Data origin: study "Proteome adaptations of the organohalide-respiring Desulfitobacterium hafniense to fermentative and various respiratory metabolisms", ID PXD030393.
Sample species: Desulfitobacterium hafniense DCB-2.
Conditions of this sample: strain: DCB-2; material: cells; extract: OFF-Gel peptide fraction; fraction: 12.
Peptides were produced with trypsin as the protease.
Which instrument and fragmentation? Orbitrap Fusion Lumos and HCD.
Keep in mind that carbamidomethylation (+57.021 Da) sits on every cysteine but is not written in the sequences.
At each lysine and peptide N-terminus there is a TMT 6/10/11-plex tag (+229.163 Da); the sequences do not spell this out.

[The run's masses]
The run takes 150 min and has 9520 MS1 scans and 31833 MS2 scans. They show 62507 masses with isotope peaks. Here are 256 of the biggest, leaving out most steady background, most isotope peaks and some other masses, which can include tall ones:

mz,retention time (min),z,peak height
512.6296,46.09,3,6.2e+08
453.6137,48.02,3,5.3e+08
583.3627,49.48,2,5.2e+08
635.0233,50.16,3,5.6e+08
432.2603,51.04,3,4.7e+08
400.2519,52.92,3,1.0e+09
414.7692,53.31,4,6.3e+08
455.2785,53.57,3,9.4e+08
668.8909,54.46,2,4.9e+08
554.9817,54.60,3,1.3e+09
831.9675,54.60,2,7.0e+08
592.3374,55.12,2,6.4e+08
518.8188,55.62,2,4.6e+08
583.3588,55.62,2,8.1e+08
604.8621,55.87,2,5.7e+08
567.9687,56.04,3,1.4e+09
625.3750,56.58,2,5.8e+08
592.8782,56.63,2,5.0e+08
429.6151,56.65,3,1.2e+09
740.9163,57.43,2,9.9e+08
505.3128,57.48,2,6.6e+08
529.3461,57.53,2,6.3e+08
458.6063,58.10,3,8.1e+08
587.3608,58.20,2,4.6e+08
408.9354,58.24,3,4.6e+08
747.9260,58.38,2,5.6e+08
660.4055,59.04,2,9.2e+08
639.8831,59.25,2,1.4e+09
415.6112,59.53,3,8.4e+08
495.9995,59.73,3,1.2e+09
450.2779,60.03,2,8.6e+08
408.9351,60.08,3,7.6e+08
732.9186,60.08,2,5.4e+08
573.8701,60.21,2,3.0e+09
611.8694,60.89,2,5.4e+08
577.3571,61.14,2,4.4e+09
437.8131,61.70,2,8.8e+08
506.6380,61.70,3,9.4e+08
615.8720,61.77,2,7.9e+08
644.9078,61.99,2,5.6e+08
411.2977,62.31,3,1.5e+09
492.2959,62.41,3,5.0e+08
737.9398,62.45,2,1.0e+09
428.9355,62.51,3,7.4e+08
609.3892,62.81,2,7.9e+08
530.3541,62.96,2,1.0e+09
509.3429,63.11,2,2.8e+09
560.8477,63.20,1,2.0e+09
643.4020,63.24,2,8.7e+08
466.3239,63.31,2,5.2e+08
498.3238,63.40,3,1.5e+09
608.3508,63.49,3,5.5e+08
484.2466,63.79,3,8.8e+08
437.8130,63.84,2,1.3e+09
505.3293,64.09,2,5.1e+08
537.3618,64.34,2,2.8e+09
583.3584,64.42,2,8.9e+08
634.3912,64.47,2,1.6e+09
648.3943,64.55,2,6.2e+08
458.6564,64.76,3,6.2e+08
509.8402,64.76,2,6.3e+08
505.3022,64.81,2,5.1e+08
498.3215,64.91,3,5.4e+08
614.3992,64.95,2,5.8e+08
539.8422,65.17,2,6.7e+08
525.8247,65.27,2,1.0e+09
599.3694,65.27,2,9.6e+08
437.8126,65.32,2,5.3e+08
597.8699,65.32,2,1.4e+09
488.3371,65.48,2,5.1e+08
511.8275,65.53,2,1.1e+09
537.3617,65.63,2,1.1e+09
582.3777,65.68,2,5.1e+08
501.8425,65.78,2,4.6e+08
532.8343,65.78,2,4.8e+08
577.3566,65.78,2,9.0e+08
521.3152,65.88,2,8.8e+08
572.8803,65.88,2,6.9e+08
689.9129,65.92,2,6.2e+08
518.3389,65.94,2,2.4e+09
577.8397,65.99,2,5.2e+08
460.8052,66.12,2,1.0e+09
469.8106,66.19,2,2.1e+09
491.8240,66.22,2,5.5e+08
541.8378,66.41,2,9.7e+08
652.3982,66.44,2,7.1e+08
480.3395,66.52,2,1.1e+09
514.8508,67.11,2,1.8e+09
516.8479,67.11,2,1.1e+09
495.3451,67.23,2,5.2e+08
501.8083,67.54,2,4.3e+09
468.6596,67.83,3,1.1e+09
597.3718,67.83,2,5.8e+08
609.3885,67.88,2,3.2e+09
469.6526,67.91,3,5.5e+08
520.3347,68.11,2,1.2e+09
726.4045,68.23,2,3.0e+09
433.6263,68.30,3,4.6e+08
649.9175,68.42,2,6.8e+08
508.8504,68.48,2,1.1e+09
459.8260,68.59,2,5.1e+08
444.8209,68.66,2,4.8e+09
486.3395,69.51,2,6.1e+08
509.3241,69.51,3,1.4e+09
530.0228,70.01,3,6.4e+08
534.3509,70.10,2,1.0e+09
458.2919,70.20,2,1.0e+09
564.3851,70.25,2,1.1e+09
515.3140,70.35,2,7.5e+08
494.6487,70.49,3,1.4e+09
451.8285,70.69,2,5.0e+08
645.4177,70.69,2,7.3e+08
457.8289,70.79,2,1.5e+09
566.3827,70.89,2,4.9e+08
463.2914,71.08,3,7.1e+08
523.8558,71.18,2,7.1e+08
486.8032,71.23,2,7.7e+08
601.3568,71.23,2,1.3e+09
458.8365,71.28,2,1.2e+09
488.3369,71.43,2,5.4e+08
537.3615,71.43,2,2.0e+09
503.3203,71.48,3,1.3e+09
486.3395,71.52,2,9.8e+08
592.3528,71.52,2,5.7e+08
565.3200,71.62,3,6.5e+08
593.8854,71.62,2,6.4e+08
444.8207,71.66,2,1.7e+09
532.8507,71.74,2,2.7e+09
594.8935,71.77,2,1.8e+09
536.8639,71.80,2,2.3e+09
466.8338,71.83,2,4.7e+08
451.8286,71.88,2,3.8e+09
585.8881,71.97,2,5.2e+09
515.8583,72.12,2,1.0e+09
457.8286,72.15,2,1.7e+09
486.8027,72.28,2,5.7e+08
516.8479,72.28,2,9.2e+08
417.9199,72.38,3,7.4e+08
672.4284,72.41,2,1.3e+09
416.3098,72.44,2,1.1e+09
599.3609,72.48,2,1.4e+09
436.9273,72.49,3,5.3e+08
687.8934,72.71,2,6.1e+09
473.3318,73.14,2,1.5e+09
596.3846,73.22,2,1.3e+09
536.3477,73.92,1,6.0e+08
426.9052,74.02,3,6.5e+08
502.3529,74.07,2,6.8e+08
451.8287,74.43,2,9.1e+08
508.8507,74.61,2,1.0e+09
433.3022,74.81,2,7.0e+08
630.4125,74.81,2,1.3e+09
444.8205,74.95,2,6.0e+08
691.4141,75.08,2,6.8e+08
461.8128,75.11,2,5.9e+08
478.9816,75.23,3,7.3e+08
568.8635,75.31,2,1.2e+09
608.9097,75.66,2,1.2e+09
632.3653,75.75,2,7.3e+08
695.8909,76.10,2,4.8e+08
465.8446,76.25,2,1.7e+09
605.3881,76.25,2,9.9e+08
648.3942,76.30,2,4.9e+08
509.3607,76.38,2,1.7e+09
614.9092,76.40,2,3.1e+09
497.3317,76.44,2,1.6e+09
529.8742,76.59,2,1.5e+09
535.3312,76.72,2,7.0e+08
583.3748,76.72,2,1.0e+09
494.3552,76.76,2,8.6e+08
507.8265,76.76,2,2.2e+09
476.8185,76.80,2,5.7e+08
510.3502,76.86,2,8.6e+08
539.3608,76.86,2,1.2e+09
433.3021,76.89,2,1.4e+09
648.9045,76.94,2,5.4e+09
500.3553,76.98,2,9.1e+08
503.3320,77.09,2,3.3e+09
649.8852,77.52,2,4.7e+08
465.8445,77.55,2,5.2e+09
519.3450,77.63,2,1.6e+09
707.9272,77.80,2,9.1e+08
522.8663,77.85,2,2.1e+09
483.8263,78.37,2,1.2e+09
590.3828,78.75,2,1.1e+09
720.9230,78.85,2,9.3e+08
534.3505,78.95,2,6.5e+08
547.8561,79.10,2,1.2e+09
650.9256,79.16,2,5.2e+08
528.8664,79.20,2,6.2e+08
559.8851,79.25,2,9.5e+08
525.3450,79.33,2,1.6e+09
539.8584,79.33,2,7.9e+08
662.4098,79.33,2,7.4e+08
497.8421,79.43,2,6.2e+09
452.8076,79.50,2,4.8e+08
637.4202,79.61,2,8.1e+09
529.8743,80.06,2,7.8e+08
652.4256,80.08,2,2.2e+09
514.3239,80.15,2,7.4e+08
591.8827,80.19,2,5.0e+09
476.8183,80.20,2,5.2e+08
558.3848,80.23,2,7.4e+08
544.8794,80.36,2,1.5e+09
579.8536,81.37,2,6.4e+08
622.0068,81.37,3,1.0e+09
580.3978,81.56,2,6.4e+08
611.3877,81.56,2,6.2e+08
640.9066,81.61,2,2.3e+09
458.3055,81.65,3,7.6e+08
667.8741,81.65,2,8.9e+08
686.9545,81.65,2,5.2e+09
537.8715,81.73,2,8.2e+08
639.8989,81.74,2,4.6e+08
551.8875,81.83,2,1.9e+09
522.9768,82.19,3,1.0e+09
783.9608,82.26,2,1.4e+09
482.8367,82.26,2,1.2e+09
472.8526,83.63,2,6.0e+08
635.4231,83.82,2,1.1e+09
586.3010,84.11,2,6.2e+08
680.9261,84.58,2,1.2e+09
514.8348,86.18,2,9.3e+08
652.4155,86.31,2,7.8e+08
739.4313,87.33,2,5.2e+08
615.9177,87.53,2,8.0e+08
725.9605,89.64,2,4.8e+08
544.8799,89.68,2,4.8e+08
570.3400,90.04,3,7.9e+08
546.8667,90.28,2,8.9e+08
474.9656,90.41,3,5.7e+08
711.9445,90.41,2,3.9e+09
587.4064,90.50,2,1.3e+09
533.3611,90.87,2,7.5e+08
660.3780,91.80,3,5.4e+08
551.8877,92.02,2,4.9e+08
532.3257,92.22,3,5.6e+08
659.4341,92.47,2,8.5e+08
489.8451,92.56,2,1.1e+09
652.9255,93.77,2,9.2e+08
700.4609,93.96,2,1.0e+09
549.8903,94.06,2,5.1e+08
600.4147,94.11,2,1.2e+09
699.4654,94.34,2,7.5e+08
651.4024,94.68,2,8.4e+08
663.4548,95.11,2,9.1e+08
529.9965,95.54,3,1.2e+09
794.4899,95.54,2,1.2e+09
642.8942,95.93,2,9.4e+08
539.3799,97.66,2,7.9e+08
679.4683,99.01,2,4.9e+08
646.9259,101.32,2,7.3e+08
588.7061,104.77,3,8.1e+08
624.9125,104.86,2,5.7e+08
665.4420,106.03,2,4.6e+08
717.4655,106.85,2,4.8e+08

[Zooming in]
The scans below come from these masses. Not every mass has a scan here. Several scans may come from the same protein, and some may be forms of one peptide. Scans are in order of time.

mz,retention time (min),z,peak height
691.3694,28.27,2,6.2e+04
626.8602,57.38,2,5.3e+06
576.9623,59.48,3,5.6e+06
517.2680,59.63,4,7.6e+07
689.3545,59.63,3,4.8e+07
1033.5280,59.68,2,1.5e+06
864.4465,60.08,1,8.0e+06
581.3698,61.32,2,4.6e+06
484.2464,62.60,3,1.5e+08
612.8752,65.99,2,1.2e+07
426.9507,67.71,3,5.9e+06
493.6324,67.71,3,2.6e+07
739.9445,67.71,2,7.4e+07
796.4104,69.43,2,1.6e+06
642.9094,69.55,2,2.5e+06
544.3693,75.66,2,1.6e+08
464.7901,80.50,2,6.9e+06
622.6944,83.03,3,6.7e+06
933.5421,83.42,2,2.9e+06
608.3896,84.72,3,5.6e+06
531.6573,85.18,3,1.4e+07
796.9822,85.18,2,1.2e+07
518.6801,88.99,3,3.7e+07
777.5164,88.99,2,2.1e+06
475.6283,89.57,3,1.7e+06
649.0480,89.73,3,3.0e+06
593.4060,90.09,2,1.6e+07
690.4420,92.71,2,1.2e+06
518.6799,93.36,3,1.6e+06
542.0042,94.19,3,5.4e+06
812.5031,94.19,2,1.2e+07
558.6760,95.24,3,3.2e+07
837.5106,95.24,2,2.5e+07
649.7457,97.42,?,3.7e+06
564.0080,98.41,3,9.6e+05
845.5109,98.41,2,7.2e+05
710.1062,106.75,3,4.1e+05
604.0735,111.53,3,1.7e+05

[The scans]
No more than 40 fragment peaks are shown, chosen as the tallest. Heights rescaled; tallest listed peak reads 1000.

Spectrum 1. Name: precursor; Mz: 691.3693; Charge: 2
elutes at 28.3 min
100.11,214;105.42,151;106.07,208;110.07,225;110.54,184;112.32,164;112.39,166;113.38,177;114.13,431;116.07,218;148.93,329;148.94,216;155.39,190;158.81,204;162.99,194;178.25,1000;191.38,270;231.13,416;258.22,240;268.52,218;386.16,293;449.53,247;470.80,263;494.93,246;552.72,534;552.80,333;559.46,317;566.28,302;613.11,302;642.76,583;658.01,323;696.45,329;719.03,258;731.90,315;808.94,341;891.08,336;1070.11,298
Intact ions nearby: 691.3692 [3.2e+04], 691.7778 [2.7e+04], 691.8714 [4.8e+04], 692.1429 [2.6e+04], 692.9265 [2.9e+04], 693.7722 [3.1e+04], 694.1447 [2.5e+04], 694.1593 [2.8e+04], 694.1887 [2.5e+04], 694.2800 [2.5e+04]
Labelled peaks: -
Candidate: none found

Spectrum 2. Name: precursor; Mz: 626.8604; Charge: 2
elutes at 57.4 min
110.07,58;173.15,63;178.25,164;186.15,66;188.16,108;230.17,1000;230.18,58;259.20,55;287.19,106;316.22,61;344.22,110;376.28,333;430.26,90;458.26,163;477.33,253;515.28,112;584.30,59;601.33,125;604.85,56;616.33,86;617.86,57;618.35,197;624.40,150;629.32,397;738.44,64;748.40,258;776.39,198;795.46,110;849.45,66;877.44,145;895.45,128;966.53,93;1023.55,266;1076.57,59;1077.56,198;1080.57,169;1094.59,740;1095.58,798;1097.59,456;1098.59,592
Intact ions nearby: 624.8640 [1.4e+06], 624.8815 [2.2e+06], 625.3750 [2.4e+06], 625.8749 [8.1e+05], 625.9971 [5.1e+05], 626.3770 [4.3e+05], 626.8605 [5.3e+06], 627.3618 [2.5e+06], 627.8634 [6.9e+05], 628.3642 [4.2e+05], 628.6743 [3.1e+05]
Labelled peaks: {"y1": 376.28, "y2": 477.33, "y3": 624.40, "y4": 738.44, "y5": 795.46, "y7": 966.53, "b1": 287.19, "b2": 344.22, "b3": 458.26, "b4": 515.28, "b5": 629.32, "b6": 776.39, "b7": 877.44, "a1": 259.20, "a2": 316.22, "a3": 430.26, "a5": 601.33, "a6": 748.40, "a7": 849.45, "parent-H2O++": 617.86, "parent-NH3++": 618.35, "intact tag": 230.17}
Candidate: GGNGNFTK
Match confidence: near certain

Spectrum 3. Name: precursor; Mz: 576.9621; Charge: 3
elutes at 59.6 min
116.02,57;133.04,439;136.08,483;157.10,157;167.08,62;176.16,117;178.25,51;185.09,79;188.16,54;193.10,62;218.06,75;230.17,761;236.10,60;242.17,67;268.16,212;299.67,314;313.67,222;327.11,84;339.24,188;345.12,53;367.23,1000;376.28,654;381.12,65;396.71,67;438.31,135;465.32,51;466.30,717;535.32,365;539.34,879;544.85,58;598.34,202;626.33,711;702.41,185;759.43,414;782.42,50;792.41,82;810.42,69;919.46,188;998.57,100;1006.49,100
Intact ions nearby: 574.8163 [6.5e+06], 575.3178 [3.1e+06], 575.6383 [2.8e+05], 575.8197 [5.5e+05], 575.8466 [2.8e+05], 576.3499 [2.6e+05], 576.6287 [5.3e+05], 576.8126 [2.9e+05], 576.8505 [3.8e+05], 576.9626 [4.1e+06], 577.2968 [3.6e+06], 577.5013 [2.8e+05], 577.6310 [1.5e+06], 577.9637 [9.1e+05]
Labelled peaks: {"y1": 376.28, "y2": 539.34, "y3": 702.41, "y4": 759.43, "y5": 919.46, "y6": 1006.49, "b1": 367.23, "b2": 466.30, "b3": 626.33, "b3++": 313.67, "b5": 810.42, "b5-H2O": 792.41, "b5-H2O++": 396.71, "a1": 339.24, "a2": 438.31, "a3": 598.34, "a5": 782.42, "internal PS-CO": 157.10, "internal PS-H2O": 167.08, "internal PS": 185.09, "internal CG": 218.06, "internal CPS-H2O": 327.11, "internal CPS": 345.12, "internal CGY": 381.12, "imm C(cam)": 133.04, "imm Y": 136.08, "intact tag": 230.17}
Candidate: HVCPSCGYYK
Match confidence: near certain

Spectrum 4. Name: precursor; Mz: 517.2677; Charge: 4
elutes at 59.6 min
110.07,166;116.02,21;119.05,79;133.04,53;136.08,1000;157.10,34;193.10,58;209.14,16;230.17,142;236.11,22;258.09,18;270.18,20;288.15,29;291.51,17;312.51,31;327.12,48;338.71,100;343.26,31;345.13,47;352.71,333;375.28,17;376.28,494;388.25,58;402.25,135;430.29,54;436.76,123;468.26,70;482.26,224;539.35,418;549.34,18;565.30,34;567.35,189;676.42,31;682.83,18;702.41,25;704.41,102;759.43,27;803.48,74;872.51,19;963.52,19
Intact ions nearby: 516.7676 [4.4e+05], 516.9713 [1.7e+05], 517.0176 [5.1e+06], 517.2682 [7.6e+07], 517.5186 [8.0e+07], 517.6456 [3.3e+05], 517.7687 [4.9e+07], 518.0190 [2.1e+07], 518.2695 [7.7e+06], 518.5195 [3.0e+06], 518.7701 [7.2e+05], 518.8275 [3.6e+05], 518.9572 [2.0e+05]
Against scan 3, this peptide measures about 337.18 Da heavier. The peaks in common include that scan's y1, y2, y3 and y4. Shifted by that mass, divided by the ion's charge: that scan's b1 to 704.41 (b4 here), b2 to 803.48 (b5 here), b3 to 963.52 (b6 here), b3++ to 482.26 (b6++ here).
Labelled peaks: {"y1": 376.28, "y2": 539.35, "y2++": 270.18, "y3": 702.41, "y4": 759.43, "b1": 343.26, "b2": 430.29, "b3": 567.35, "b4": 704.41, "b4++": 352.71, "b5": 803.48, "b5++": 402.25, "b6": 963.52, "b6++": 482.26, "b10++": 682.83, "b3-H2O": 549.34, "b8-H2O++": 565.30, "a4": 676.42, "internal CP": 258.09, "internal CPS-H2O": 327.12, "internal CPS": 345.13, "imm H": 110.07, "imm C(cam)": 133.04, "imm Y": 136.08, "intact tag": 230.17}
Candidate: LSHHVCPSCGYYK
Match confidence: near certain

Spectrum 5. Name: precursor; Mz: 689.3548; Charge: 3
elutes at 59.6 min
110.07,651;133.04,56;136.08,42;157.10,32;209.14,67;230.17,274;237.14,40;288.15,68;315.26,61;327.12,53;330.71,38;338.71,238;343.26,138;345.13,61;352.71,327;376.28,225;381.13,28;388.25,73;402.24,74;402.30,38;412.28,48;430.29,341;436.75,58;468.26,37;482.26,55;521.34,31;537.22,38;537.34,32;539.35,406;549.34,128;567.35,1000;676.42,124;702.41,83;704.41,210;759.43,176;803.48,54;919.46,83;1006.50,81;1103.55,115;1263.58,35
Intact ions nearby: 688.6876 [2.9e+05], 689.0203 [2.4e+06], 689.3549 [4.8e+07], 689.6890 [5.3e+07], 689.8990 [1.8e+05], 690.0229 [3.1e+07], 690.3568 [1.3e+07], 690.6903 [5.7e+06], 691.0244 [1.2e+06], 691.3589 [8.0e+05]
The same neutral mass as scan 4, in a different charge state and at about the same time. Recurring here: scan 4's b4, b4++, b5, b5++, b6++, y1, y3 and y4.
Labelled peaks: {"y1": 376.28, "y3": 702.41, "y4": 759.43, "y5": 919.46, "y6": 1006.50, "y7": 1103.55, "y8": 1263.58, "b1": 343.26, "b2": 430.29, "b3": 567.35, "b4": 704.41, "b4++": 352.71, "b5": 803.48, "b5++": 402.24, "b6++": 482.26, "b2-H2O": 412.28, "b3-H2O": 549.34, "a1": 315.26, "a2": 402.30, "a3": 539.35, "a4": 676.42, "internal HV-CO": 209.14, "internal HV": 237.14, "internal CPS-H2O": 327.12, "internal CPS": 345.13, "internal CGY": 381.13, "imm H": 110.07, "imm C(cam)": 133.04, "imm Y": 136.08, "intact tag": 230.17}
Candidate: LSHHVCPSCGYYK
Match confidence: near certain

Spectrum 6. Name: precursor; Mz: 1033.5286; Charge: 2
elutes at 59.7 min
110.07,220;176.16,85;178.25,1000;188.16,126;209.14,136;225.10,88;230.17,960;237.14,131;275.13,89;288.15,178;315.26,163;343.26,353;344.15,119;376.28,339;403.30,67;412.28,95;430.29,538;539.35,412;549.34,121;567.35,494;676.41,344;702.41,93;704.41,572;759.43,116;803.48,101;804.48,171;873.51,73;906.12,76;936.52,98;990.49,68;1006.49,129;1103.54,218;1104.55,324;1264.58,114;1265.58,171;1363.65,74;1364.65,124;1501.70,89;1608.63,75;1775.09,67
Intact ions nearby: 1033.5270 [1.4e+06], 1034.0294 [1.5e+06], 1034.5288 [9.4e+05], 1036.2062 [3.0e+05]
The same neutral mass as scan 5, at another charge and at about the same time. The peaks in common include scan 5's b3, b4, b5, y1, y3, y4, y6 and y7.
Labelled peaks: {"y1": 376.28, "y3": 702.41, "y4": 759.43, "y6": 1006.49, "y7": 1103.54, "b1": 343.26, "b2": 430.29, "b3": 567.35, "b4": 704.41, "b5": 803.48, "b10": 1364.65, "b2-H2O": 412.28, "b3-H2O": 549.34, "a1": 315.26, "a3": 539.35, "a4": 676.41, "internal HV-CO": 209.14, "internal SH": 225.10, "internal HV": 237.14, "internal HH": 275.13, "imm H": 110.07, "intact tag": 230.17}
Candidate: LSHHVCPSCGYYK
Match confidence: near certain

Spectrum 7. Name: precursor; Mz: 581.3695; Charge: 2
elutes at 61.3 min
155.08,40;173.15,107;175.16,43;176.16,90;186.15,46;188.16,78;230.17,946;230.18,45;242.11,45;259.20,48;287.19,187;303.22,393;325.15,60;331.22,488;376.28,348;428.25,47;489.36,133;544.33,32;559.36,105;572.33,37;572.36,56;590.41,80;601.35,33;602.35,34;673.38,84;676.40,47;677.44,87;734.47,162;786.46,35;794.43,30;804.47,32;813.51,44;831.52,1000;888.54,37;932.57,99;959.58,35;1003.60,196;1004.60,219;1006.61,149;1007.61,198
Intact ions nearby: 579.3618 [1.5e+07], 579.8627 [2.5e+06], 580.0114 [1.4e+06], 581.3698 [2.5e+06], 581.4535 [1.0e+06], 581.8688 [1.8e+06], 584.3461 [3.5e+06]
Labelled peaks: {"y1": 376.28, "y2": 489.36, "y3": 590.41, "y4": 677.44, "y5": 734.47, "y6": 831.52, "b1": 331.22, "b4": 572.33, "b6": 786.46, "y6-H2O": 813.51, "a1": 303.22, "a4": 544.33, "parent-H2O++": 572.36, "internal PG": 155.08, "internal PGS": 242.11, "intact tag": 230.17}
Candidate: TPGSTLK
Match confidence: near certain

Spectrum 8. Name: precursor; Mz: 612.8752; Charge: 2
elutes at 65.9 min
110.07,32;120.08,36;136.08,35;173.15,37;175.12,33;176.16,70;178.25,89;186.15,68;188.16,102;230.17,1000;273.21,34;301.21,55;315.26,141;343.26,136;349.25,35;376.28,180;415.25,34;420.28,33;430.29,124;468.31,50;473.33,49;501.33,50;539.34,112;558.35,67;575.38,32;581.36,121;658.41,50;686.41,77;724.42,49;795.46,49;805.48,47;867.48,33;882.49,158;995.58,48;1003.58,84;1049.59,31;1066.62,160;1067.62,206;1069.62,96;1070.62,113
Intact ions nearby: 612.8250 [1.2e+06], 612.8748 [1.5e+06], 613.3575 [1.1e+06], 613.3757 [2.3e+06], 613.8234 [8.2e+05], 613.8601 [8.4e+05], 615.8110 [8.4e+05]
Labelled peaks: {"y1": 376.28, "y2": 539.34, "y4": 724.42, "y5": 795.46, "y6": 882.49, "b1": 343.26, "b2": 430.29, "b3": 501.33, "b4": 558.35, "b5": 686.41, "a1": 315.26, "a3": 473.33, "a5": 658.41, "imm Y": 136.08, "intact tag": 230.17}
Candidate: ISAGQYK
Match confidence: near certain

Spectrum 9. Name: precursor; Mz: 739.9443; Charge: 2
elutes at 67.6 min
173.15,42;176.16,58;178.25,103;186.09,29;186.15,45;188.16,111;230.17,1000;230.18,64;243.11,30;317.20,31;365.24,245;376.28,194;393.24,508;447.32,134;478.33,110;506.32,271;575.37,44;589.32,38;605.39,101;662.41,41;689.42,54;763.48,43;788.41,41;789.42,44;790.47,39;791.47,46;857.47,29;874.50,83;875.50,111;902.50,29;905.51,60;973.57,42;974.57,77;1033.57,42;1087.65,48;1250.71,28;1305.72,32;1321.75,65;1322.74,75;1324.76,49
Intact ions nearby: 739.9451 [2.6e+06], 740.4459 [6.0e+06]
Labelled peaks: {"y1": 376.28, "y2": 447.32, "y3": 575.37, "y4": 689.42, "y6": 874.50, "y7": 973.57, "b1": 393.24, "b2": 506.32, "b3": 605.39, "b4": 662.41, "b5": 790.47, "y6-NH3": 857.47, "a1": 365.24, "a2": 478.33, "internal GQ": 186.09, "internal QN": 243.11, "intact tag": 230.17}
Candidate: YIVGQNQAK
Match confidence: near certain

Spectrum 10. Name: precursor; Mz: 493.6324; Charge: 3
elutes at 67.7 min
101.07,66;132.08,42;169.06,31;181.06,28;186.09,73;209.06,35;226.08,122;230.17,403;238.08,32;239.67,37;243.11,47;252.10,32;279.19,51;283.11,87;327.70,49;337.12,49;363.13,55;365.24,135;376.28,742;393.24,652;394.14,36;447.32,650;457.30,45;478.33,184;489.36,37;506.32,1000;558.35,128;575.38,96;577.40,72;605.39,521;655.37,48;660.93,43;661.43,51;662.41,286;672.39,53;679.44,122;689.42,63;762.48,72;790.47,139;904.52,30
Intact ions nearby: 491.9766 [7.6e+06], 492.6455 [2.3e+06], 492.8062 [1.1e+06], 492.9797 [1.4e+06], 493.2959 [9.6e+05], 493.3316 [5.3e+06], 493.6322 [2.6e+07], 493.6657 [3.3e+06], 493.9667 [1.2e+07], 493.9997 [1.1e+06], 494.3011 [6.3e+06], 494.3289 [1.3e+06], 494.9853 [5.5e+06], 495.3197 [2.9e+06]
Same neutral mass as scan 9, at another charge and at about the same time. Shared peaks include that scan's b2, b3, b4, b5, y1, y2, y3 and y4.
Labelled peaks: {"y1": 376.28, "y2": 447.32, "y3": 575.38, "y4": 689.42, "b1": 393.24, "b2": 506.32, "b3": 605.39, "b4": 662.41, "b5": 790.47, "b6": 904.52, "y3-NH3": 558.35, "y4-NH3": 672.39, "a1": 365.24, "a2": 478.33, "a3": 577.40, "a5": 762.48, "internal GQ": 186.09, "internal QN": 243.11, "imm Q": 101.07, "intact tag": 230.17}
Candidate: YIVGQNQAK
Match confidence: near certain

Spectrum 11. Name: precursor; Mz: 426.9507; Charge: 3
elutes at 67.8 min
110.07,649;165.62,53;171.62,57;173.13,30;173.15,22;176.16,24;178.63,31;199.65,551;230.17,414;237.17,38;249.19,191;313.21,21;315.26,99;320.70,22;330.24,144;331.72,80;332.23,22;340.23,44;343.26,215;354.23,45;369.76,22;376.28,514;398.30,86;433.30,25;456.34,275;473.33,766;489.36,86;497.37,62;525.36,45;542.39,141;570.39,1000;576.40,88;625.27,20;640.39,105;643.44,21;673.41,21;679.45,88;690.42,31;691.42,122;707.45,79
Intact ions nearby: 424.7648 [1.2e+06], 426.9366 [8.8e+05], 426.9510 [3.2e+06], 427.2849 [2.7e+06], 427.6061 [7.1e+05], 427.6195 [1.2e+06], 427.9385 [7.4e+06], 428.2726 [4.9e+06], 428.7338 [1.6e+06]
Labelled peaks: {"y1": 376.28, "y2": 473.33, "y2++": 237.17, "b1": 343.26, "b2": 456.34, "b3": 570.39, "b4": 707.45, "b4++": 354.23, "b4-NH3": 690.42, "a1": 315.26, "a3": 542.39, "a4": 679.45, "imm H": 110.07, "intact tag": 230.17}
Candidate: IINHVPK
Match confidence: very likely

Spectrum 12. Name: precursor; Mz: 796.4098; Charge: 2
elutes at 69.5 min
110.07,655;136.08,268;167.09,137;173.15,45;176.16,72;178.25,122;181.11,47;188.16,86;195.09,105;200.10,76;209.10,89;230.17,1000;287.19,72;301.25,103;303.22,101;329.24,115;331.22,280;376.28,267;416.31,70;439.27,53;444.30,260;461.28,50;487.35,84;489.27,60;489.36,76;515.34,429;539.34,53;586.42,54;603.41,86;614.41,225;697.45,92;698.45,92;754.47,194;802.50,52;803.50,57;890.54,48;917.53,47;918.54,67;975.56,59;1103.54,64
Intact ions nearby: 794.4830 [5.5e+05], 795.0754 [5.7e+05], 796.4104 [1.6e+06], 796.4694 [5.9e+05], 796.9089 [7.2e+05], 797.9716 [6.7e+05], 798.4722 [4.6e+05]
Relative to scan 3, the neutral mass is about 137.06 Da lighter. Shared peaks include scan 3's y1 and y2. Shifted by that mass: that scan's b2 to 329.24 (b1 here), b3 to 489.27 (b2 here).
Labelled peaks: {"y1": 376.28, "y2": 539.34, "y7": 1103.54, "b1": 329.24, "b2": 489.27, "a1": 301.25, "a2": 461.28, "imm Y": 136.08, "intact tag": 230.17}
Candidate: VCPSCGYYK
Match confidence: toss-up

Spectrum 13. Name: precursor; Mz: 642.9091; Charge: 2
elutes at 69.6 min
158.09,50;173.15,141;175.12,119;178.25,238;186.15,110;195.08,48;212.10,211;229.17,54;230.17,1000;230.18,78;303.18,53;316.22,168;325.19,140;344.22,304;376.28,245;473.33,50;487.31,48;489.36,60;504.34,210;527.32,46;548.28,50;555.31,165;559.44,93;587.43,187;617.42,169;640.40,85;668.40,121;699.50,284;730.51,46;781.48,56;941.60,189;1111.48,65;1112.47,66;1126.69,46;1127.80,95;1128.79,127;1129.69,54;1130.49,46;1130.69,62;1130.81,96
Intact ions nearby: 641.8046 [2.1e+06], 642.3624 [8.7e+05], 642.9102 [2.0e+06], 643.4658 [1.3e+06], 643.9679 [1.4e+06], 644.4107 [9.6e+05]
Labelled peaks: {"y1": 376.28, "y2": 504.34, "y3": 617.42, "y4": 730.51, "y6": 941.60, "b1": 344.22, "b3": 555.31, "b4": 668.40, "b5": 781.48, "y2-NH3": 487.31, "a1": 316.22, "a3": 527.32, "a4": 640.40, "internal PNI": 325.19, "intact tag": 230.17}
Candidate: NPNIIQK
Match confidence: near certain

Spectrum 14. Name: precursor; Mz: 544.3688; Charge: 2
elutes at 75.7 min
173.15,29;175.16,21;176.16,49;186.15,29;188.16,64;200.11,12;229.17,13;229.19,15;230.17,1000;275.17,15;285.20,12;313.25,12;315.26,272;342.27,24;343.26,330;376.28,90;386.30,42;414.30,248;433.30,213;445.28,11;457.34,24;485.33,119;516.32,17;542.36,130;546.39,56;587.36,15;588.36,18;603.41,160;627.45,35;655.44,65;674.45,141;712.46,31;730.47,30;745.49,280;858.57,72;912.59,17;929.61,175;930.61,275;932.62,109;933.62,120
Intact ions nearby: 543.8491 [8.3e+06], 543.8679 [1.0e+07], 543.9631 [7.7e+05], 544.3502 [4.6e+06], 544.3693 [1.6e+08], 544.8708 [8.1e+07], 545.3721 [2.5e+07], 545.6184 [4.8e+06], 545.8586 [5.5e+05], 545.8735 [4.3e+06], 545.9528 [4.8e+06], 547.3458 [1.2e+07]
Labelled peaks: {"y1": 376.28, "y2": 433.30, "y3": 546.39, "y4": 603.41, "y5": 674.45, "y6": 745.49, "b1": 343.26, "b2": 414.30, "b3": 485.33, "b4": 542.36, "b5": 655.44, "b6": 712.46, "a1": 315.26, "a2": 386.30, "a3": 457.34, "a5": 627.45, "internal AAG": 200.11, "intact tag": 230.17}
Candidate: IAAGLGK
Match confidence: near certain

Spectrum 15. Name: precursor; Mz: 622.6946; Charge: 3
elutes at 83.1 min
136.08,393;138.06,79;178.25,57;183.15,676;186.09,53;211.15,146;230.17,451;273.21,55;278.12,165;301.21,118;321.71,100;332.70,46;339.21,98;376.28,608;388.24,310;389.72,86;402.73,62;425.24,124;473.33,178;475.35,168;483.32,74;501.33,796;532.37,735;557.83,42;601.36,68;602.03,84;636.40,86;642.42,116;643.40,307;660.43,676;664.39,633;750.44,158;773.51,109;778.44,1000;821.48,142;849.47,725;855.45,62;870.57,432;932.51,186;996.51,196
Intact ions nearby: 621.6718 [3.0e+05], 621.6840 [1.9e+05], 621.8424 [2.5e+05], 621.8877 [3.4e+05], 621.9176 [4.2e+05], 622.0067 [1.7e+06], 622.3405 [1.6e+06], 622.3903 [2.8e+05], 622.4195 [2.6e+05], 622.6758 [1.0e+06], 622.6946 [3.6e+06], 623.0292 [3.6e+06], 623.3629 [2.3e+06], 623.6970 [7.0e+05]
Labelled peaks: {"y1": 376.28, "y2": 475.35, "y3": 532.37, "y4": 660.43, "y5": 773.51, "y6": 870.57, "b1": 301.21, "b2": 388.24, "b3": 501.33, "b4": 664.39, "b5": 778.44, "b6": 849.47, "b7": 996.51, "y4-H2O": 642.42, "y4-NH3": 643.40, "b3-H2O": 483.32, "b7-CH4SO": 932.51, "a1": 273.21, "a3": 473.33, "a4": 636.40, "a5": 750.44, "a6": 821.48, "parent-CH4SO+++": 601.36, "internal PI-CO": 183.15, "internal NA": 186.09, "internal PI": 211.15, "internal YN": 278.12, "internal PIQ": 339.21, "imm Y": 136.08, "intact tag": 230.17}
Candidate: ASIYNAM(ox)PIQGVK
Match confidence: near certain

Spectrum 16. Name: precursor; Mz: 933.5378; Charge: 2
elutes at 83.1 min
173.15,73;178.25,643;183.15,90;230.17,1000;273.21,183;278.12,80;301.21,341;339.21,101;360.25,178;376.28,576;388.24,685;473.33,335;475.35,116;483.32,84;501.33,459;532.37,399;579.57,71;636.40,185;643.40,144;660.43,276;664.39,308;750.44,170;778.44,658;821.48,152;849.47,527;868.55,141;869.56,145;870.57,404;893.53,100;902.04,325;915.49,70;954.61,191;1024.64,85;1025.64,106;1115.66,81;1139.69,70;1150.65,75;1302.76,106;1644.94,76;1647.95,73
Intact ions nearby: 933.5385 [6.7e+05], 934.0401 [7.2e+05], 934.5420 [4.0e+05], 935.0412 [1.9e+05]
The same neutral mass as scan 15, at another charge and at about the same time. Shared peaks include scan 15's b4, b5, b6, y1, y2, y3, y4 and y6.
Labelled peaks: {"y1": 376.28, "y2": 475.35, "y3": 532.37, "y4": 660.43, "y6": 870.57, "b1": 301.21, "b2": 388.24, "b3": 501.33, "b4": 664.39, "b5": 778.44, "b6": 849.47, "y4-NH3": 643.40, "y8-CH4SO": 1024.64, "b3-H2O": 483.32, "a1": 273.21, "a2": 360.25, "a3": 473.33, "a4": 636.40, "a5": 750.44, "a6": 821.48, "internal YN": 278.12, "internal PIQ": 339.21, "intact tag": 230.17, "y8-CH4SO isotope": 1025.64}
Candidate: ASIYNAM(ox)PIQGVK
Match confidence: near certain

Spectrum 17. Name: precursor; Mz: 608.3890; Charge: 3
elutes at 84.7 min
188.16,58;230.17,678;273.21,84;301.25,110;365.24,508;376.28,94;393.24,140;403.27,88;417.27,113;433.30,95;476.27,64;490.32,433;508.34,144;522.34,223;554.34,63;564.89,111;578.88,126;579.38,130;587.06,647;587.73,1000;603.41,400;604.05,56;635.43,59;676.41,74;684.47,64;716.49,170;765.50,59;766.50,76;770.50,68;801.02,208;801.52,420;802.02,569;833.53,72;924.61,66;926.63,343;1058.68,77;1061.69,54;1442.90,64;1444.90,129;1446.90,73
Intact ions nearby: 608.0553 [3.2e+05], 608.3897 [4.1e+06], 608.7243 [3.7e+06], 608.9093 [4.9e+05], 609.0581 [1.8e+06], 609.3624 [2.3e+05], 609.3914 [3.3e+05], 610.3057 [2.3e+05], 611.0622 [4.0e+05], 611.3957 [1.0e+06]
Labelled peaks: {"y1": 376.28, "y2": 433.30, "y3": 490.32, "y4": 603.41, "y5": 716.49, "y7": 926.63, "b1": 393.24, "b5++": 554.34, "b2-CH4SO": 476.27, "a1": 365.24, "parent-CH4SO+++": 587.06, "intact tag": 230.17}
Candidate: YM(ox)KPLILGGK
Match confidence: near certain

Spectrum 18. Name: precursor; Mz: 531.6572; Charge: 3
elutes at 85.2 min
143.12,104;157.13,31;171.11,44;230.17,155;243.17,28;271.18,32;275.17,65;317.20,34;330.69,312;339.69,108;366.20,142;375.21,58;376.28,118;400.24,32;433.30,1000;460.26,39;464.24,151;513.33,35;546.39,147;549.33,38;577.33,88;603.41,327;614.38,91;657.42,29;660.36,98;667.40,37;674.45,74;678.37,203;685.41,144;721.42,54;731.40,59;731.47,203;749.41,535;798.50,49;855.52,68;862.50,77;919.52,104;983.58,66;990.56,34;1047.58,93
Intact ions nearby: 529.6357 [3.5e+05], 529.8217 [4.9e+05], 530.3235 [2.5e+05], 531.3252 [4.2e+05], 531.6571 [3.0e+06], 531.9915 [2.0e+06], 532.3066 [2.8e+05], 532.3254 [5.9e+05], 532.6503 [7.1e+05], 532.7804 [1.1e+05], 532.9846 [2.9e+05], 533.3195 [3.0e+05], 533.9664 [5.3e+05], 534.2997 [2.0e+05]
Labelled peaks: {"y1": 376.28, "y2": 433.30, "y3": 546.39, "y4": 603.41, "y5": 674.45, "y6": 731.47, "b1": 317.20, "b2": 464.24, "b3": 577.33, "b4": 678.37, "b5": 749.41, "b6": 862.50, "b7": 919.52, "b8": 990.56, "b9": 1047.58, "y5-NH3": 657.42, "b2-CH4SO": 400.24, "b3-CH4SO": 513.33, "b4-CH4SO": 614.38, "b4-H2O": 660.36, "b5-CH4SO": 685.41, "b5-H2O": 731.40, "b6-CH4SO": 798.50, "b7-CH4SO": 855.52, "b9-CH4SO": 983.58, "a3": 549.33, "a5": 721.42, "internal IG-CO": 143.12, "internal IG": 171.11, "intact tag": 230.17}
Candidate: SM(ox)ITAIGAGIGK
Match confidence: near certain

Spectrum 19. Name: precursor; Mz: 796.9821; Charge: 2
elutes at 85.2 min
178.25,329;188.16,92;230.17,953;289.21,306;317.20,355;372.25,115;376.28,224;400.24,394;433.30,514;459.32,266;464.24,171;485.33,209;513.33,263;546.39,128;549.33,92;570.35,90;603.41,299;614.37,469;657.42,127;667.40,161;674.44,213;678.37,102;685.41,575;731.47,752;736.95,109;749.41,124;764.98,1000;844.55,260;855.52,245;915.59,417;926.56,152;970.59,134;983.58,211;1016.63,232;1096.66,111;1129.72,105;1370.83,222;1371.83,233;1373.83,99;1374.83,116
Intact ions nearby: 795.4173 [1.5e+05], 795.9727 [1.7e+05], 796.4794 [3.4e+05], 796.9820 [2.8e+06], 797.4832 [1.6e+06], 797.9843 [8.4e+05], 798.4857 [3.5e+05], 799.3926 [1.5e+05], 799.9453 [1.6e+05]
The same neutral mass as scan 18, at another charge and at about the same time. The peaks in common include that scan's b4, b5, y1, y2, y3, y4, y5 and y6.
Labelled peaks: {"y1": 376.28, "y2": 433.30, "y3": 546.39, "y4": 603.41, "y5": 674.44, "y6": 731.47, "y7": 844.55, "y8": 915.59, "y9": 1016.63, "y10": 1129.72, "b1": 317.20, "b2": 464.24, "b4": 678.37, "b5": 749.41, "y5-NH3": 657.42, "b2-CH4SO": 400.24, "b3-CH4SO": 513.33, "b4-CH4SO": 614.37, "b5-CH4SO": 685.41, "b7-CH4SO": 855.52, "b8-CH4SO": 926.56, "b9-CH4SO": 983.58, "b10-CH4SO": 1096.66, "a1": 289.21, "a3": 549.33, "parent-CH4SO++": 764.98, "intact tag": 230.17}
Candidate: SM(ox)ITAIGAGIGK
Match confidence: near certain

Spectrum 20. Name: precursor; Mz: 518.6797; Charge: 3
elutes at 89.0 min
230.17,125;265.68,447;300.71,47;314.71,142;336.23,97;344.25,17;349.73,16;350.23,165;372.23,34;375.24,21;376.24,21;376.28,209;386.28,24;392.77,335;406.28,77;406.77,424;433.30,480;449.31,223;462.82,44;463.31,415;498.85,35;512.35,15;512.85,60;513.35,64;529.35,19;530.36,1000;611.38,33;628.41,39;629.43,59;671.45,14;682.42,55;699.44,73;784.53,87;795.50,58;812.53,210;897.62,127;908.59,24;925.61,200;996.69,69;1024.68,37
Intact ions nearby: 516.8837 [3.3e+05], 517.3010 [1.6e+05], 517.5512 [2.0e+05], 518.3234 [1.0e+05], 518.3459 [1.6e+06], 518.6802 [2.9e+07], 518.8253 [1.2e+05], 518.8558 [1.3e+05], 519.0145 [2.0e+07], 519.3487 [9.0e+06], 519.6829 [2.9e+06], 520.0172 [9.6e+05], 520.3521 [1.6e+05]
Labelled peaks: {"y1": 376.28, "y2": 433.30, "y3": 530.36, "y3++": 265.68, "y4": 629.43, "b1": 386.28, "b3": 628.41, "b3++": 314.71, "b4": 699.44, "b4++": 350.23, "b5": 812.53, "b5++": 406.77, "b6": 925.61, "b6++": 463.31, "b7": 1024.68, "b7++": 512.85, "y3-H2O": 512.35, "b3-NH3": 611.38, "b4-NH3": 682.42, "b5-NH3": 795.50, "b6-NH3": 908.59, "a4": 671.45, "a5": 784.53, "a6": 897.62, "a7": 996.69, "intact tag": 230.17, "b7++ isotope": 513.35}
Candidate: RLEALLVPGK
Match confidence: near certain

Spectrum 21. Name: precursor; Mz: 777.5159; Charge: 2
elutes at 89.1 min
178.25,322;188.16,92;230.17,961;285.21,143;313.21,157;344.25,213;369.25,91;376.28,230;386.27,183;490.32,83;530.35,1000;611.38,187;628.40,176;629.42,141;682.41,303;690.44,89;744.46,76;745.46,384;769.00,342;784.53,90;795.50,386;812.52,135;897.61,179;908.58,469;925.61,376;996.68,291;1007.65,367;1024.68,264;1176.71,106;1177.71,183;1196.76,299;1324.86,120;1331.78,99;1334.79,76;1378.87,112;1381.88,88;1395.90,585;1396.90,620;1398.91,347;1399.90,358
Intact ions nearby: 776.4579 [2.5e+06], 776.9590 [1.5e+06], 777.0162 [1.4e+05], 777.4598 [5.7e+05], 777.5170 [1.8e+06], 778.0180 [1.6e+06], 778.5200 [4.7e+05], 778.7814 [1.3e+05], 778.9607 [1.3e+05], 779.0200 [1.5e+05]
Same neutral mass as scan 20, in a different charge state and at about the same time. Shared peaks include scan 20's b1, b3, b5, b6, b7, y1, y3 and y4.
Labelled peaks: {"y1": 376.28, "y3": 530.35, "y4": 629.42, "b1": 386.27, "b3": 628.40, "b5": 812.52, "b6": 925.61, "b7": 1024.68, "b3-NH3": 611.38, "b4-NH3": 682.41, "b5-NH3": 795.50, "b6-NH3": 908.58, "b7-NH3": 1007.65, "a5": 784.53, "a6": 897.61, "a7": 996.68, "parent-NH3++": 769.00, "intact tag": 230.17}
Candidate: RLEALLVPGK
Match confidence: near certain

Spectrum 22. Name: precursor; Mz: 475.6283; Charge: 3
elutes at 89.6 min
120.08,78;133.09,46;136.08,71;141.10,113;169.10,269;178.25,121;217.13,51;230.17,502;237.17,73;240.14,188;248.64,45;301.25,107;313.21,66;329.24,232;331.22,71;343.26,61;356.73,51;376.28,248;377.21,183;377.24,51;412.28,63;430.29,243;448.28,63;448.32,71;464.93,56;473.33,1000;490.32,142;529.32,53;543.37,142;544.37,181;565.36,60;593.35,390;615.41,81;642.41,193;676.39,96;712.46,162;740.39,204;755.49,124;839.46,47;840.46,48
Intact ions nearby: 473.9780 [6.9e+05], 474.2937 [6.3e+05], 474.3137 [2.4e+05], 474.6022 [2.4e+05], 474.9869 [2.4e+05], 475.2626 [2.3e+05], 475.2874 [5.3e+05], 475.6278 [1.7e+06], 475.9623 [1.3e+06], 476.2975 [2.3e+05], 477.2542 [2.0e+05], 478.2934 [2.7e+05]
Labelled peaks: {"y1": 376.28, "y2": 473.33, "y2++": 237.17, "b1": 343.26, "b2": 430.29, "b3": 593.35, "b4": 740.39, "b5": 839.46, "b2-H2O": 412.28, "b4-CH4SO": 676.39, "a3": 565.36, "imm Y": 136.08, "intact tag": 230.17, "b5 isotope": 840.46}
Candidate: ISYM(ox)VLPK
Match confidence: near certain

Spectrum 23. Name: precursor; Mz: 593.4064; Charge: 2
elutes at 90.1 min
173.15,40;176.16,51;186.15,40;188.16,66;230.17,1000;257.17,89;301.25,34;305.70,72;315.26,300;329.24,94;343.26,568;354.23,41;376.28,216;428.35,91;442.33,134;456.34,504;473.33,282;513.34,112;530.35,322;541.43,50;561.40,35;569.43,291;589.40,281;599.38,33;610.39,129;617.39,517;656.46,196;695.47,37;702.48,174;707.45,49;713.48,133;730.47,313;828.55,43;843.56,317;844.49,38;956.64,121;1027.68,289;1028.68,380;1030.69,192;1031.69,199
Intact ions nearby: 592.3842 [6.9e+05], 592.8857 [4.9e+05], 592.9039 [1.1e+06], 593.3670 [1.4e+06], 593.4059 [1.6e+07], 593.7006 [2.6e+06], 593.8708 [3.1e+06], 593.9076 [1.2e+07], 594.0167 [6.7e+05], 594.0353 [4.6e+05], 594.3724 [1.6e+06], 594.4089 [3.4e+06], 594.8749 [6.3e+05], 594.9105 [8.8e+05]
Labelled peaks: {"y1": 376.28, "y2": 473.33, "y3": 530.35, "y4": 617.39, "y5": 730.47, "y6": 843.56, "b1": 343.26, "b2": 456.34, "b3": 569.43, "b4": 656.46, "b5": 713.48, "y4-H2O": 599.38, "b5-H2O": 695.47, "a1": 315.26, "a2": 428.35, "a3": 541.43, "intact tag": 230.17}
Candidate: LLLSGPK
Match confidence: near certain
Further peaks fit a co-eluting peptide: VIFIPTGNPPHK (3+, m/z 593.37): b2 442.33, y2 513.34, b3 589.40, y3 610.39, b4 702.48, y4 707.45

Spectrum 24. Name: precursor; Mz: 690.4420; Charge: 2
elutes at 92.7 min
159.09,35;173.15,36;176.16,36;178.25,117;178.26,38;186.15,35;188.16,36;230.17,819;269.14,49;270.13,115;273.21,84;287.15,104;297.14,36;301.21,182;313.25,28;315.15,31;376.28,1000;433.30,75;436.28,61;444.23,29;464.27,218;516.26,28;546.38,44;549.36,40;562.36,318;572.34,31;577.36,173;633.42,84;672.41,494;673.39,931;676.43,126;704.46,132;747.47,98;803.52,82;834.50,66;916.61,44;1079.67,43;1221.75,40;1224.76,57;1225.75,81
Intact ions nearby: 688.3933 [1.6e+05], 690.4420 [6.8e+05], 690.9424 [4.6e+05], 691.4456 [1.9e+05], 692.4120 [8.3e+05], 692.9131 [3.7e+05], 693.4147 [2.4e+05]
Labelled peaks: {"y1": 376.28, "y2": 433.30, "y3": 546.38, "y4": 633.42, "y5": 704.46, "y6": 803.52, "y7": 916.61, "y8": 1079.67, "b1": 301.21, "b2": 464.27, "b3": 577.36, "b4": 676.43, "b5": 747.47, "b6": 834.50, "a1": 273.21, "a2": 436.28, "a3": 549.36, "intact tag": 230.17}
Candidate: AYIVASLGK
Match confidence: near certain

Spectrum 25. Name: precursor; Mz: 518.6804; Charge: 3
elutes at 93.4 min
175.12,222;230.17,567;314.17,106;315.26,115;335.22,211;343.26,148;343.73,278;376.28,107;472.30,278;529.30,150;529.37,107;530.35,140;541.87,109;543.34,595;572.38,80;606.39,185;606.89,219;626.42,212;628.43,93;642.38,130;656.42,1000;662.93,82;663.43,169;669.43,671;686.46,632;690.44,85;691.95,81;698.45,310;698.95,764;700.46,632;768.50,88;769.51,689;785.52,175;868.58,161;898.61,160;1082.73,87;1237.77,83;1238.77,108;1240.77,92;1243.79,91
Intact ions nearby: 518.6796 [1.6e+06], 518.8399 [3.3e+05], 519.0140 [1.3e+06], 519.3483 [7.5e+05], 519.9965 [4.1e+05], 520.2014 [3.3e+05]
Labelled peaks: {"y1": 175.12, "y4": 686.46, "y4++": 343.73, "y5": 785.52, "y6": 898.61, "y8": 1082.73, "y8++": 541.87, "y9++": 606.39, "b1": 343.26, "b2": 472.30, "b3": 543.34, "b4": 656.42, "b5": 769.51, "b6": 868.58, "y3-NH3": 572.38, "y4-NH3": 669.43, "y4-NH3++": 335.22, "y5-NH3": 768.50, "a1": 315.26, "a4": 628.43, "internal EAL": 314.17, "intact tag": 230.17, "y9++ isotope": 606.89}
Candidate: LEALLVPGKR
Match confidence: near certain

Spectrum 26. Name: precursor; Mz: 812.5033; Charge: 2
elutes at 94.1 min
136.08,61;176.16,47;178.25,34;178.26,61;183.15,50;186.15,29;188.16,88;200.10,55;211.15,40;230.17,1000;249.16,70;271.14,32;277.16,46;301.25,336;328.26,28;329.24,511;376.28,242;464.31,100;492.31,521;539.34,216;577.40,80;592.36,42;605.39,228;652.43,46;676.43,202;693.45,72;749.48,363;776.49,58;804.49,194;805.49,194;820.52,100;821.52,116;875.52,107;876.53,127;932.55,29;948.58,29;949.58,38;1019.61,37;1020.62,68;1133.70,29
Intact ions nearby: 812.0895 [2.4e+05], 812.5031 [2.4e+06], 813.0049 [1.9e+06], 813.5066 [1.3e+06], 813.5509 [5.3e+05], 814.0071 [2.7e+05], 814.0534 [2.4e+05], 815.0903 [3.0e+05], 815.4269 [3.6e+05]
Labelled peaks: {"y1": 376.28, "y2": 539.34, "y3": 652.43, "y4": 749.48, "y5": 820.52, "y6": 948.58, "y7": 1019.61, "b1": 329.24, "b2": 492.31, "b3": 605.39, "b4": 676.43, "b5": 804.49, "b6": 875.52, "a1": 301.25, "a2": 464.31, "a3": 577.40, "a5": 776.49, "internal PL-CO": 183.15, "internal AQ": 200.10, "internal PL": 211.15, "internal YI-CO": 249.16, "internal AQA": 271.14, "internal YI": 277.16, "imm Y": 136.08, "intact tag": 230.17, "b5 isotope": 805.49}
Candidate: VYIAQAPLYK
Match confidence: near certain

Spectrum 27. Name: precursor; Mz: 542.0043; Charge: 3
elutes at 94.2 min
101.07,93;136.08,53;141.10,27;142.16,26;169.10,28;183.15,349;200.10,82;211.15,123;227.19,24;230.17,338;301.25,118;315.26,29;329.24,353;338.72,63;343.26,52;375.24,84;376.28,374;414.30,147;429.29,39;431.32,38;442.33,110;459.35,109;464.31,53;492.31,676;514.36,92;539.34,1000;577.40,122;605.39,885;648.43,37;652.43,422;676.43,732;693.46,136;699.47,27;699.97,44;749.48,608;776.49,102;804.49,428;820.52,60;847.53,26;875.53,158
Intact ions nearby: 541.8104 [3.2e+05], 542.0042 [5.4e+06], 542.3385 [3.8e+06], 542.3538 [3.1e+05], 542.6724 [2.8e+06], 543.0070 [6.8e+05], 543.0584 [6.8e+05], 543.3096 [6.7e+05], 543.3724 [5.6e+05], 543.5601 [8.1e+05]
Same neutral mass as scan 26, in a different charge state and at about the same time. Recurring here: that scan's b4, b5, b6, y1, y2, y3, y4 and y5.
Labelled peaks: {"y1": 376.28, "y2": 539.34, "y3": 652.43, "y4": 749.48, "y4++": 375.24, "y5": 820.52, "b1": 329.24, "b2": 492.31, "b3": 605.39, "b4": 676.43, "b5": 804.49, "b6": 875.53, "a1": 301.25, "a2": 464.31, "a3": 577.40, "a4": 648.43, "a5": 776.49, "a6": 847.53, "internal AP-CO": 141.10, "internal AP": 169.10, "internal PL-CO": 183.15, "internal AQ": 200.10, "internal PL": 211.15, "imm Q": 101.07, "imm Y": 136.08, "intact tag": 230.17}
Candidate: VYIAQAPLYK
Match confidence: near certain

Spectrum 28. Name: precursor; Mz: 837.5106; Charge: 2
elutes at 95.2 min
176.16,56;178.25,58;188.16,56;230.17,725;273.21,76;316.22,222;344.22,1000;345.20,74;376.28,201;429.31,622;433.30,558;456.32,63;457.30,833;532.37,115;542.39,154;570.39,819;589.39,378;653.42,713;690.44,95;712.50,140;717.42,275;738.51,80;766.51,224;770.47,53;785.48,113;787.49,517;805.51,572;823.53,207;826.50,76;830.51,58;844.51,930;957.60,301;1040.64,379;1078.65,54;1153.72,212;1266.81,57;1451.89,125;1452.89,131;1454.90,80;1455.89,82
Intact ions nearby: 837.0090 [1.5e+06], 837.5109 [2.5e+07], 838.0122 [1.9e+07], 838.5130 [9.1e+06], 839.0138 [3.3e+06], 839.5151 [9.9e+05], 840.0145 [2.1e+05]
Labelled peaks: {"y1": 376.28, "y2": 433.30, "y3": 532.37, "y4": 589.39, "y5": 690.44, "y6": 787.49, "y7": 844.51, "y8": 957.60, "b1": 344.22, "b2": 457.30, "b3": 570.39, "b4": 717.42, "b5": 830.51, "y6-NH3": 770.47, "y7-H2O": 826.50, "y9-CH4SO": 1040.64, "y10-CH4SO": 1153.72, "y11-CH4SO": 1266.81, "b4-CH4SO": 653.42, "b5-CH4SO": 766.51, "b6-CH4SO": 823.53, "b9-CH4SO": 1078.65, "a1": 316.22, "a2": 429.31, "a3": 542.39, "parent-CH4SO++": 805.51, "intact tag": 230.17}
Candidate: NILM(ox)IGPTGVGK
Match confidence: near certain

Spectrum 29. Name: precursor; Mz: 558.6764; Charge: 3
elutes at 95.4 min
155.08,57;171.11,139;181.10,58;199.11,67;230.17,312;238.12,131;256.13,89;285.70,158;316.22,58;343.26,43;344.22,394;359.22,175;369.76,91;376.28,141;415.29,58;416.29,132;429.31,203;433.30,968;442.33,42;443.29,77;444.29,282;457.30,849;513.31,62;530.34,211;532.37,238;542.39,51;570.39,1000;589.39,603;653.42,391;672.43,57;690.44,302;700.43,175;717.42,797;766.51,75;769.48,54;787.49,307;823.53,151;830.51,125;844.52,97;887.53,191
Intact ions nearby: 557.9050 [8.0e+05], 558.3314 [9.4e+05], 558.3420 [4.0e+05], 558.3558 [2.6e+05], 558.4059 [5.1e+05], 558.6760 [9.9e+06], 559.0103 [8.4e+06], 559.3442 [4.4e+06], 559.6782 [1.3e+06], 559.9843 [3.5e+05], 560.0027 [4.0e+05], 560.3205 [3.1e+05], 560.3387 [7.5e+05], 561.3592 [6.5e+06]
Same neutral mass as scan 28, in a different charge state and at about the same time. Recurring here: that scan's b5, y1, y2, y3, y4, y5, y6 and y7.
Labelled peaks: {"y1": 376.28, "y2": 433.30, "y3": 532.37, "y4": 589.39, "y5": 690.44, "y6": 787.49, "y7": 844.52, "b1": 344.22, "b2": 457.30, "b3": 570.39, "b4": 717.42, "b5": 830.51, "b6": 887.53, "y2-H2O": 415.29, "y5-H2O": 672.43, "y6-H2O": 769.48, "b4-CH4SO": 653.42, "b5-CH4SO": 766.51, "b6-CH4SO": 823.53, "a1": 316.22, "a2": 429.31, "a3": 542.39, "internal GP": 155.08, "internal IG": 171.11, "internal PT-H2O": 181.10, "internal PT": 199.11, "internal GPT-H2O": 238.12, "internal GPT": 256.13, "intact tag": 230.17}
Candidate: NILM(ox)IGPTGVGK
Match confidence: near certain

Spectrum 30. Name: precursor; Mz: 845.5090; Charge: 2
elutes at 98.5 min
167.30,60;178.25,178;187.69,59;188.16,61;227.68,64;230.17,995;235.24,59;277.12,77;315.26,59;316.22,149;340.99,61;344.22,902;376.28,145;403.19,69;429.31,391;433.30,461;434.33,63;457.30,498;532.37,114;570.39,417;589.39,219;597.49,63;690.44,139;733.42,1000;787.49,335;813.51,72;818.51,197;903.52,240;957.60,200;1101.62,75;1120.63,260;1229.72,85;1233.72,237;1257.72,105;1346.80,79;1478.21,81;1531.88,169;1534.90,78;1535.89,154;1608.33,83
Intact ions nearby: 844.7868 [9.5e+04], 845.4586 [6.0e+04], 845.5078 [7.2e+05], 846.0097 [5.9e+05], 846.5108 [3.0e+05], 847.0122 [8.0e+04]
Against scan 29, the neutral mass is about 16.00 Da heavier. Recurring here: that scan's b2, b3, y1, y2, y3, y4, y5 and y6. Shifted by that mass: scan 29's b4 to 733.42, b6 to 903.52.
Labelled peaks: {"y1": 376.28, "y2": 433.30, "y3": 532.37, "y4": 589.39, "y5": 690.44, "y6": 787.49, "y8": 957.60, "y9": 1120.63, "y10": 1233.72, "y11": 1346.80, "b1": 344.22, "b2": 457.30, "b3": 570.39, "b4": 733.42, "b6": 903.52, "b8": 1101.62, "b10": 1257.72, "a1": 316.22, "a2": 429.31, "a10": 1229.72, "internal LM(diox)": 277.12, "intact tag": 230.17}
Candidate: NILM(diox)IGPTGVGK
Match confidence: very likely

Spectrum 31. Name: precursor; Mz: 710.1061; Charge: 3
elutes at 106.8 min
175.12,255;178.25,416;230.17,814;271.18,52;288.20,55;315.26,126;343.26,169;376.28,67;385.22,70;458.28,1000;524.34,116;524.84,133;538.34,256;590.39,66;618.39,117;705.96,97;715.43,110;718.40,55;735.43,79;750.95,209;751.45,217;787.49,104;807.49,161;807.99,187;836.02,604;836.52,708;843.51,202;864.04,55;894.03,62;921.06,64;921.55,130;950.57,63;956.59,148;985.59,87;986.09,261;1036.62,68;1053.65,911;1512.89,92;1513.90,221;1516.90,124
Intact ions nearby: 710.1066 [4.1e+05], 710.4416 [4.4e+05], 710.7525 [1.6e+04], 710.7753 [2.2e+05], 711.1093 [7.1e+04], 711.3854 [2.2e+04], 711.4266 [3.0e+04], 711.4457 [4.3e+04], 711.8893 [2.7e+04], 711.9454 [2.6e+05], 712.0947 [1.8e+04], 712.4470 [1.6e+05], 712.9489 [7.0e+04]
Labelled peaks: {"y1": 175.12, "y2": 288.20, "y8": 843.51, "y9": 956.59, "y10": 1053.65, "y11++": 705.96, "y12++": 787.49, "y13++": 836.02, "b1": 343.26, "b2": 458.28, "b4": 718.40, "b5++": 538.34, "b9++": 715.43, "b10++": 750.95, "b11++": 807.49, "b12++": 864.04, "b13++": 921.06, "y2-NH3": 271.18, "y3-NH3": 385.22, "y10-NH3": 1036.62, "a1": 315.26, "internal PYK": 618.39, "intact tag": 230.17, "b10++ isotope": 751.45, "b11++ isotope": 807.99, "y13++ isotope": 836.52, "b13++ isotope": 921.55}
Candidate: IDPYKPLGSALLNIR
Match confidence: near certain

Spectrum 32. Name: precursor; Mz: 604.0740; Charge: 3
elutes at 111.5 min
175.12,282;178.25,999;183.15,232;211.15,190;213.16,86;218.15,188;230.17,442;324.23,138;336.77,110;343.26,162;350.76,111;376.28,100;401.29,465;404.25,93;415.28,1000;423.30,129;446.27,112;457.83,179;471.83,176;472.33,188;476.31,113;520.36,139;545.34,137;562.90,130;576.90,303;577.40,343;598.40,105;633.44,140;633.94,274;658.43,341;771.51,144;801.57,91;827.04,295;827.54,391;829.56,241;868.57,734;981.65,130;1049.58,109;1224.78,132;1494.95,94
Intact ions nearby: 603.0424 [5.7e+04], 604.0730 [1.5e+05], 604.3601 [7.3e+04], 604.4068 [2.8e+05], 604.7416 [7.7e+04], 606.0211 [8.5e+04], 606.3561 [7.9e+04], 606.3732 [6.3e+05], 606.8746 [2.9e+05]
Labelled peaks: {"y1": 175.12, "y4": 446.27, "y5": 545.34, "y6": 658.43, "y7": 771.51, "y8": 868.57, "y9": 981.65, "b2++": 350.76, "b3": 829.56, "b3++": 415.28, "b4++": 471.83, "b5++": 520.36, "b6++": 576.90, "b7++": 633.44, "a3": 801.57, "internal IP-CO": 183.15, "internal IP": 211.15, "internal IV": 213.16, "internal IPI": 324.23, "internal PIIV": 423.30, "intact tag": 230.17, "b4++ isotope": 472.33, "b6++ isotope": 577.40}
Candidate: KLEIPIIVLSAR
Match confidence: near certain

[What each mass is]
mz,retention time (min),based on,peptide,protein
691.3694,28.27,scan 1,unknown,-
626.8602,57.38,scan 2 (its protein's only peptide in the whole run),GGNGNFTK,DUF554 domain-containing protein (B8G0K8) (rests on one peptide)
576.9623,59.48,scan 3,HVCPSCGYYK,rpmF
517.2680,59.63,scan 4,LSHHVCPSCGYYK,a variant or close relative of rpmF
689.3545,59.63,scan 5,LSHHVCPSCGYYK,a variant or close relative of rpmF
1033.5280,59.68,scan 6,LSHHVCPSCGYYK,a variant or close relative of rpmF
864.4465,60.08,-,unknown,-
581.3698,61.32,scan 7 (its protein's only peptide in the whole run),TPGSTLK,Peptidoglycan glycosyltransferase (B8FS73) (rests on one peptide)
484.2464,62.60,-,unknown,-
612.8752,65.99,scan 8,ISAGQYK,CRISPR-associated endoribonuclease (B8FSG8)
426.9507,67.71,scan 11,IINHVPK,Pyruvate formate-lyase (B8G188)
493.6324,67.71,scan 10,YIVGQNQAK,hslU
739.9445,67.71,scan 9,YIVGQNQAK,hslU
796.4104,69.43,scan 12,VCPSCGYYK (uncertain),"rpmF, if the peptide is right"
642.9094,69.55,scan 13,NPNIIQK,NMT1/THI5 like domain protein (B8FWQ8)
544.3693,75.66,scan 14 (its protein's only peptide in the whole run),IAAGLGK,Extracellular solute-binding protein family 3 (B8FT93) (rests on one peptide)
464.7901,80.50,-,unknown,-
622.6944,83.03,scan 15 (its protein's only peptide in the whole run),ASIYNAM(ox)PIQGVK,serC (rests on one peptide)
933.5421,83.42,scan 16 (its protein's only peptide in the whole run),ASIYNAM(ox)PIQGVK,serC (rests on one peptide)
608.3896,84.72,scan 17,YM(ox)KPLILGGK,DNA topoisomerase (ATP-hydrolyzing) (B8FW90)
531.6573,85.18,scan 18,SM(ox)ITAIGAGIGK,DNA topoisomerase (ATP-hydrolyzing) (B8FW90)
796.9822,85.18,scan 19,SM(ox)ITAIGAGIGK,DNA topoisomerase (ATP-hydrolyzing) (B8FW90)
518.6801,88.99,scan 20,RLEALLVPGK,hslU
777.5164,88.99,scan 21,RLEALLVPGK,hslU
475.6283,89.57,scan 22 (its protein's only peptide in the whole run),ISYM(ox)VLPK,"Transcriptional regulator, GntR family with aminotransferase domain (B8FZR2) (rests on one peptide)"
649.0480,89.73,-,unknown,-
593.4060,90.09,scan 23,LLLSGPK,CRISPR-associated endoribonuclease (B8FSG8)
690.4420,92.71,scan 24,AYIVASLGK,NMT1/THI5 like domain protein (B8FWQ8)
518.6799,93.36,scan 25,LEALLVPGKR,hslU
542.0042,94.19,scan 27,VYIAQAPLYK,DNA topoisomerase (ATP-hydrolyzing) (B8FW90)
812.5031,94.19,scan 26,VYIAQAPLYK,DNA topoisomerase (ATP-hydrolyzing) (B8FW90)
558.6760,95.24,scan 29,NILM(ox)IGPTGVGK,hslU
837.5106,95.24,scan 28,NILM(ox)IGPTGVGK,hslU
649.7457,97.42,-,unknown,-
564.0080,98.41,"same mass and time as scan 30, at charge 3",NILM(diox)IGPTGVGK,hslU
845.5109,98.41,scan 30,NILM(diox)IGPTGVGK,hslU
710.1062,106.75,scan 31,IDPYKPLGSALLNIR,Pyruvate formate-lyase (B8G188)
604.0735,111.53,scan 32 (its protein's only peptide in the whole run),KLEIPIIVLSAR,Stage 0 sporulation protein A homolog (B8FP56) (rests on one peptide)

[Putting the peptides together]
- Scans 3, 4, 5 and 6: 2 peptides of Large ribosomal subunit protein bL32 (rpmF, Q24U37) or of its close relatives. Scan 12 may belong here too.
- Scans 8 and 23: 2 peptides of CRISPR-associated endoribonuclease (Dhaf_3942, B8FSG8). These scans cover residues 116-122 and 213-219 of its 246 residues.
- Scans 9, 10, 20, 21, 25, 28, 29 and 30: 4 peptides of ATP-dependent protease ATPase subunit HslU (hslU, B8FRG8). These scans cover residues 16-24, 52-63 and 130-140 of its 458 residues.
- Scans 11 and 31: 2 peptides of Pyruvate formate-lyase (Dhaf_1246, B8G188). These scans cover residues 603-609 and 699-713 of its 796 residues.
- Scans 13 and 24: 2 peptides of NMT1/THI5 like domain protein (Dhaf_4555, B8FWQ8). These scans cover residues 207-215 and 235-241 of its 337 residues.
- Scans 17, 18, 19, 26 and 27: 3 peptides of DNA topoisomerase (ATP-hydrolyzing) (Dhaf_2676, B8FW90). These scans cover residues 474-485 and 521-540 of its 638 residues.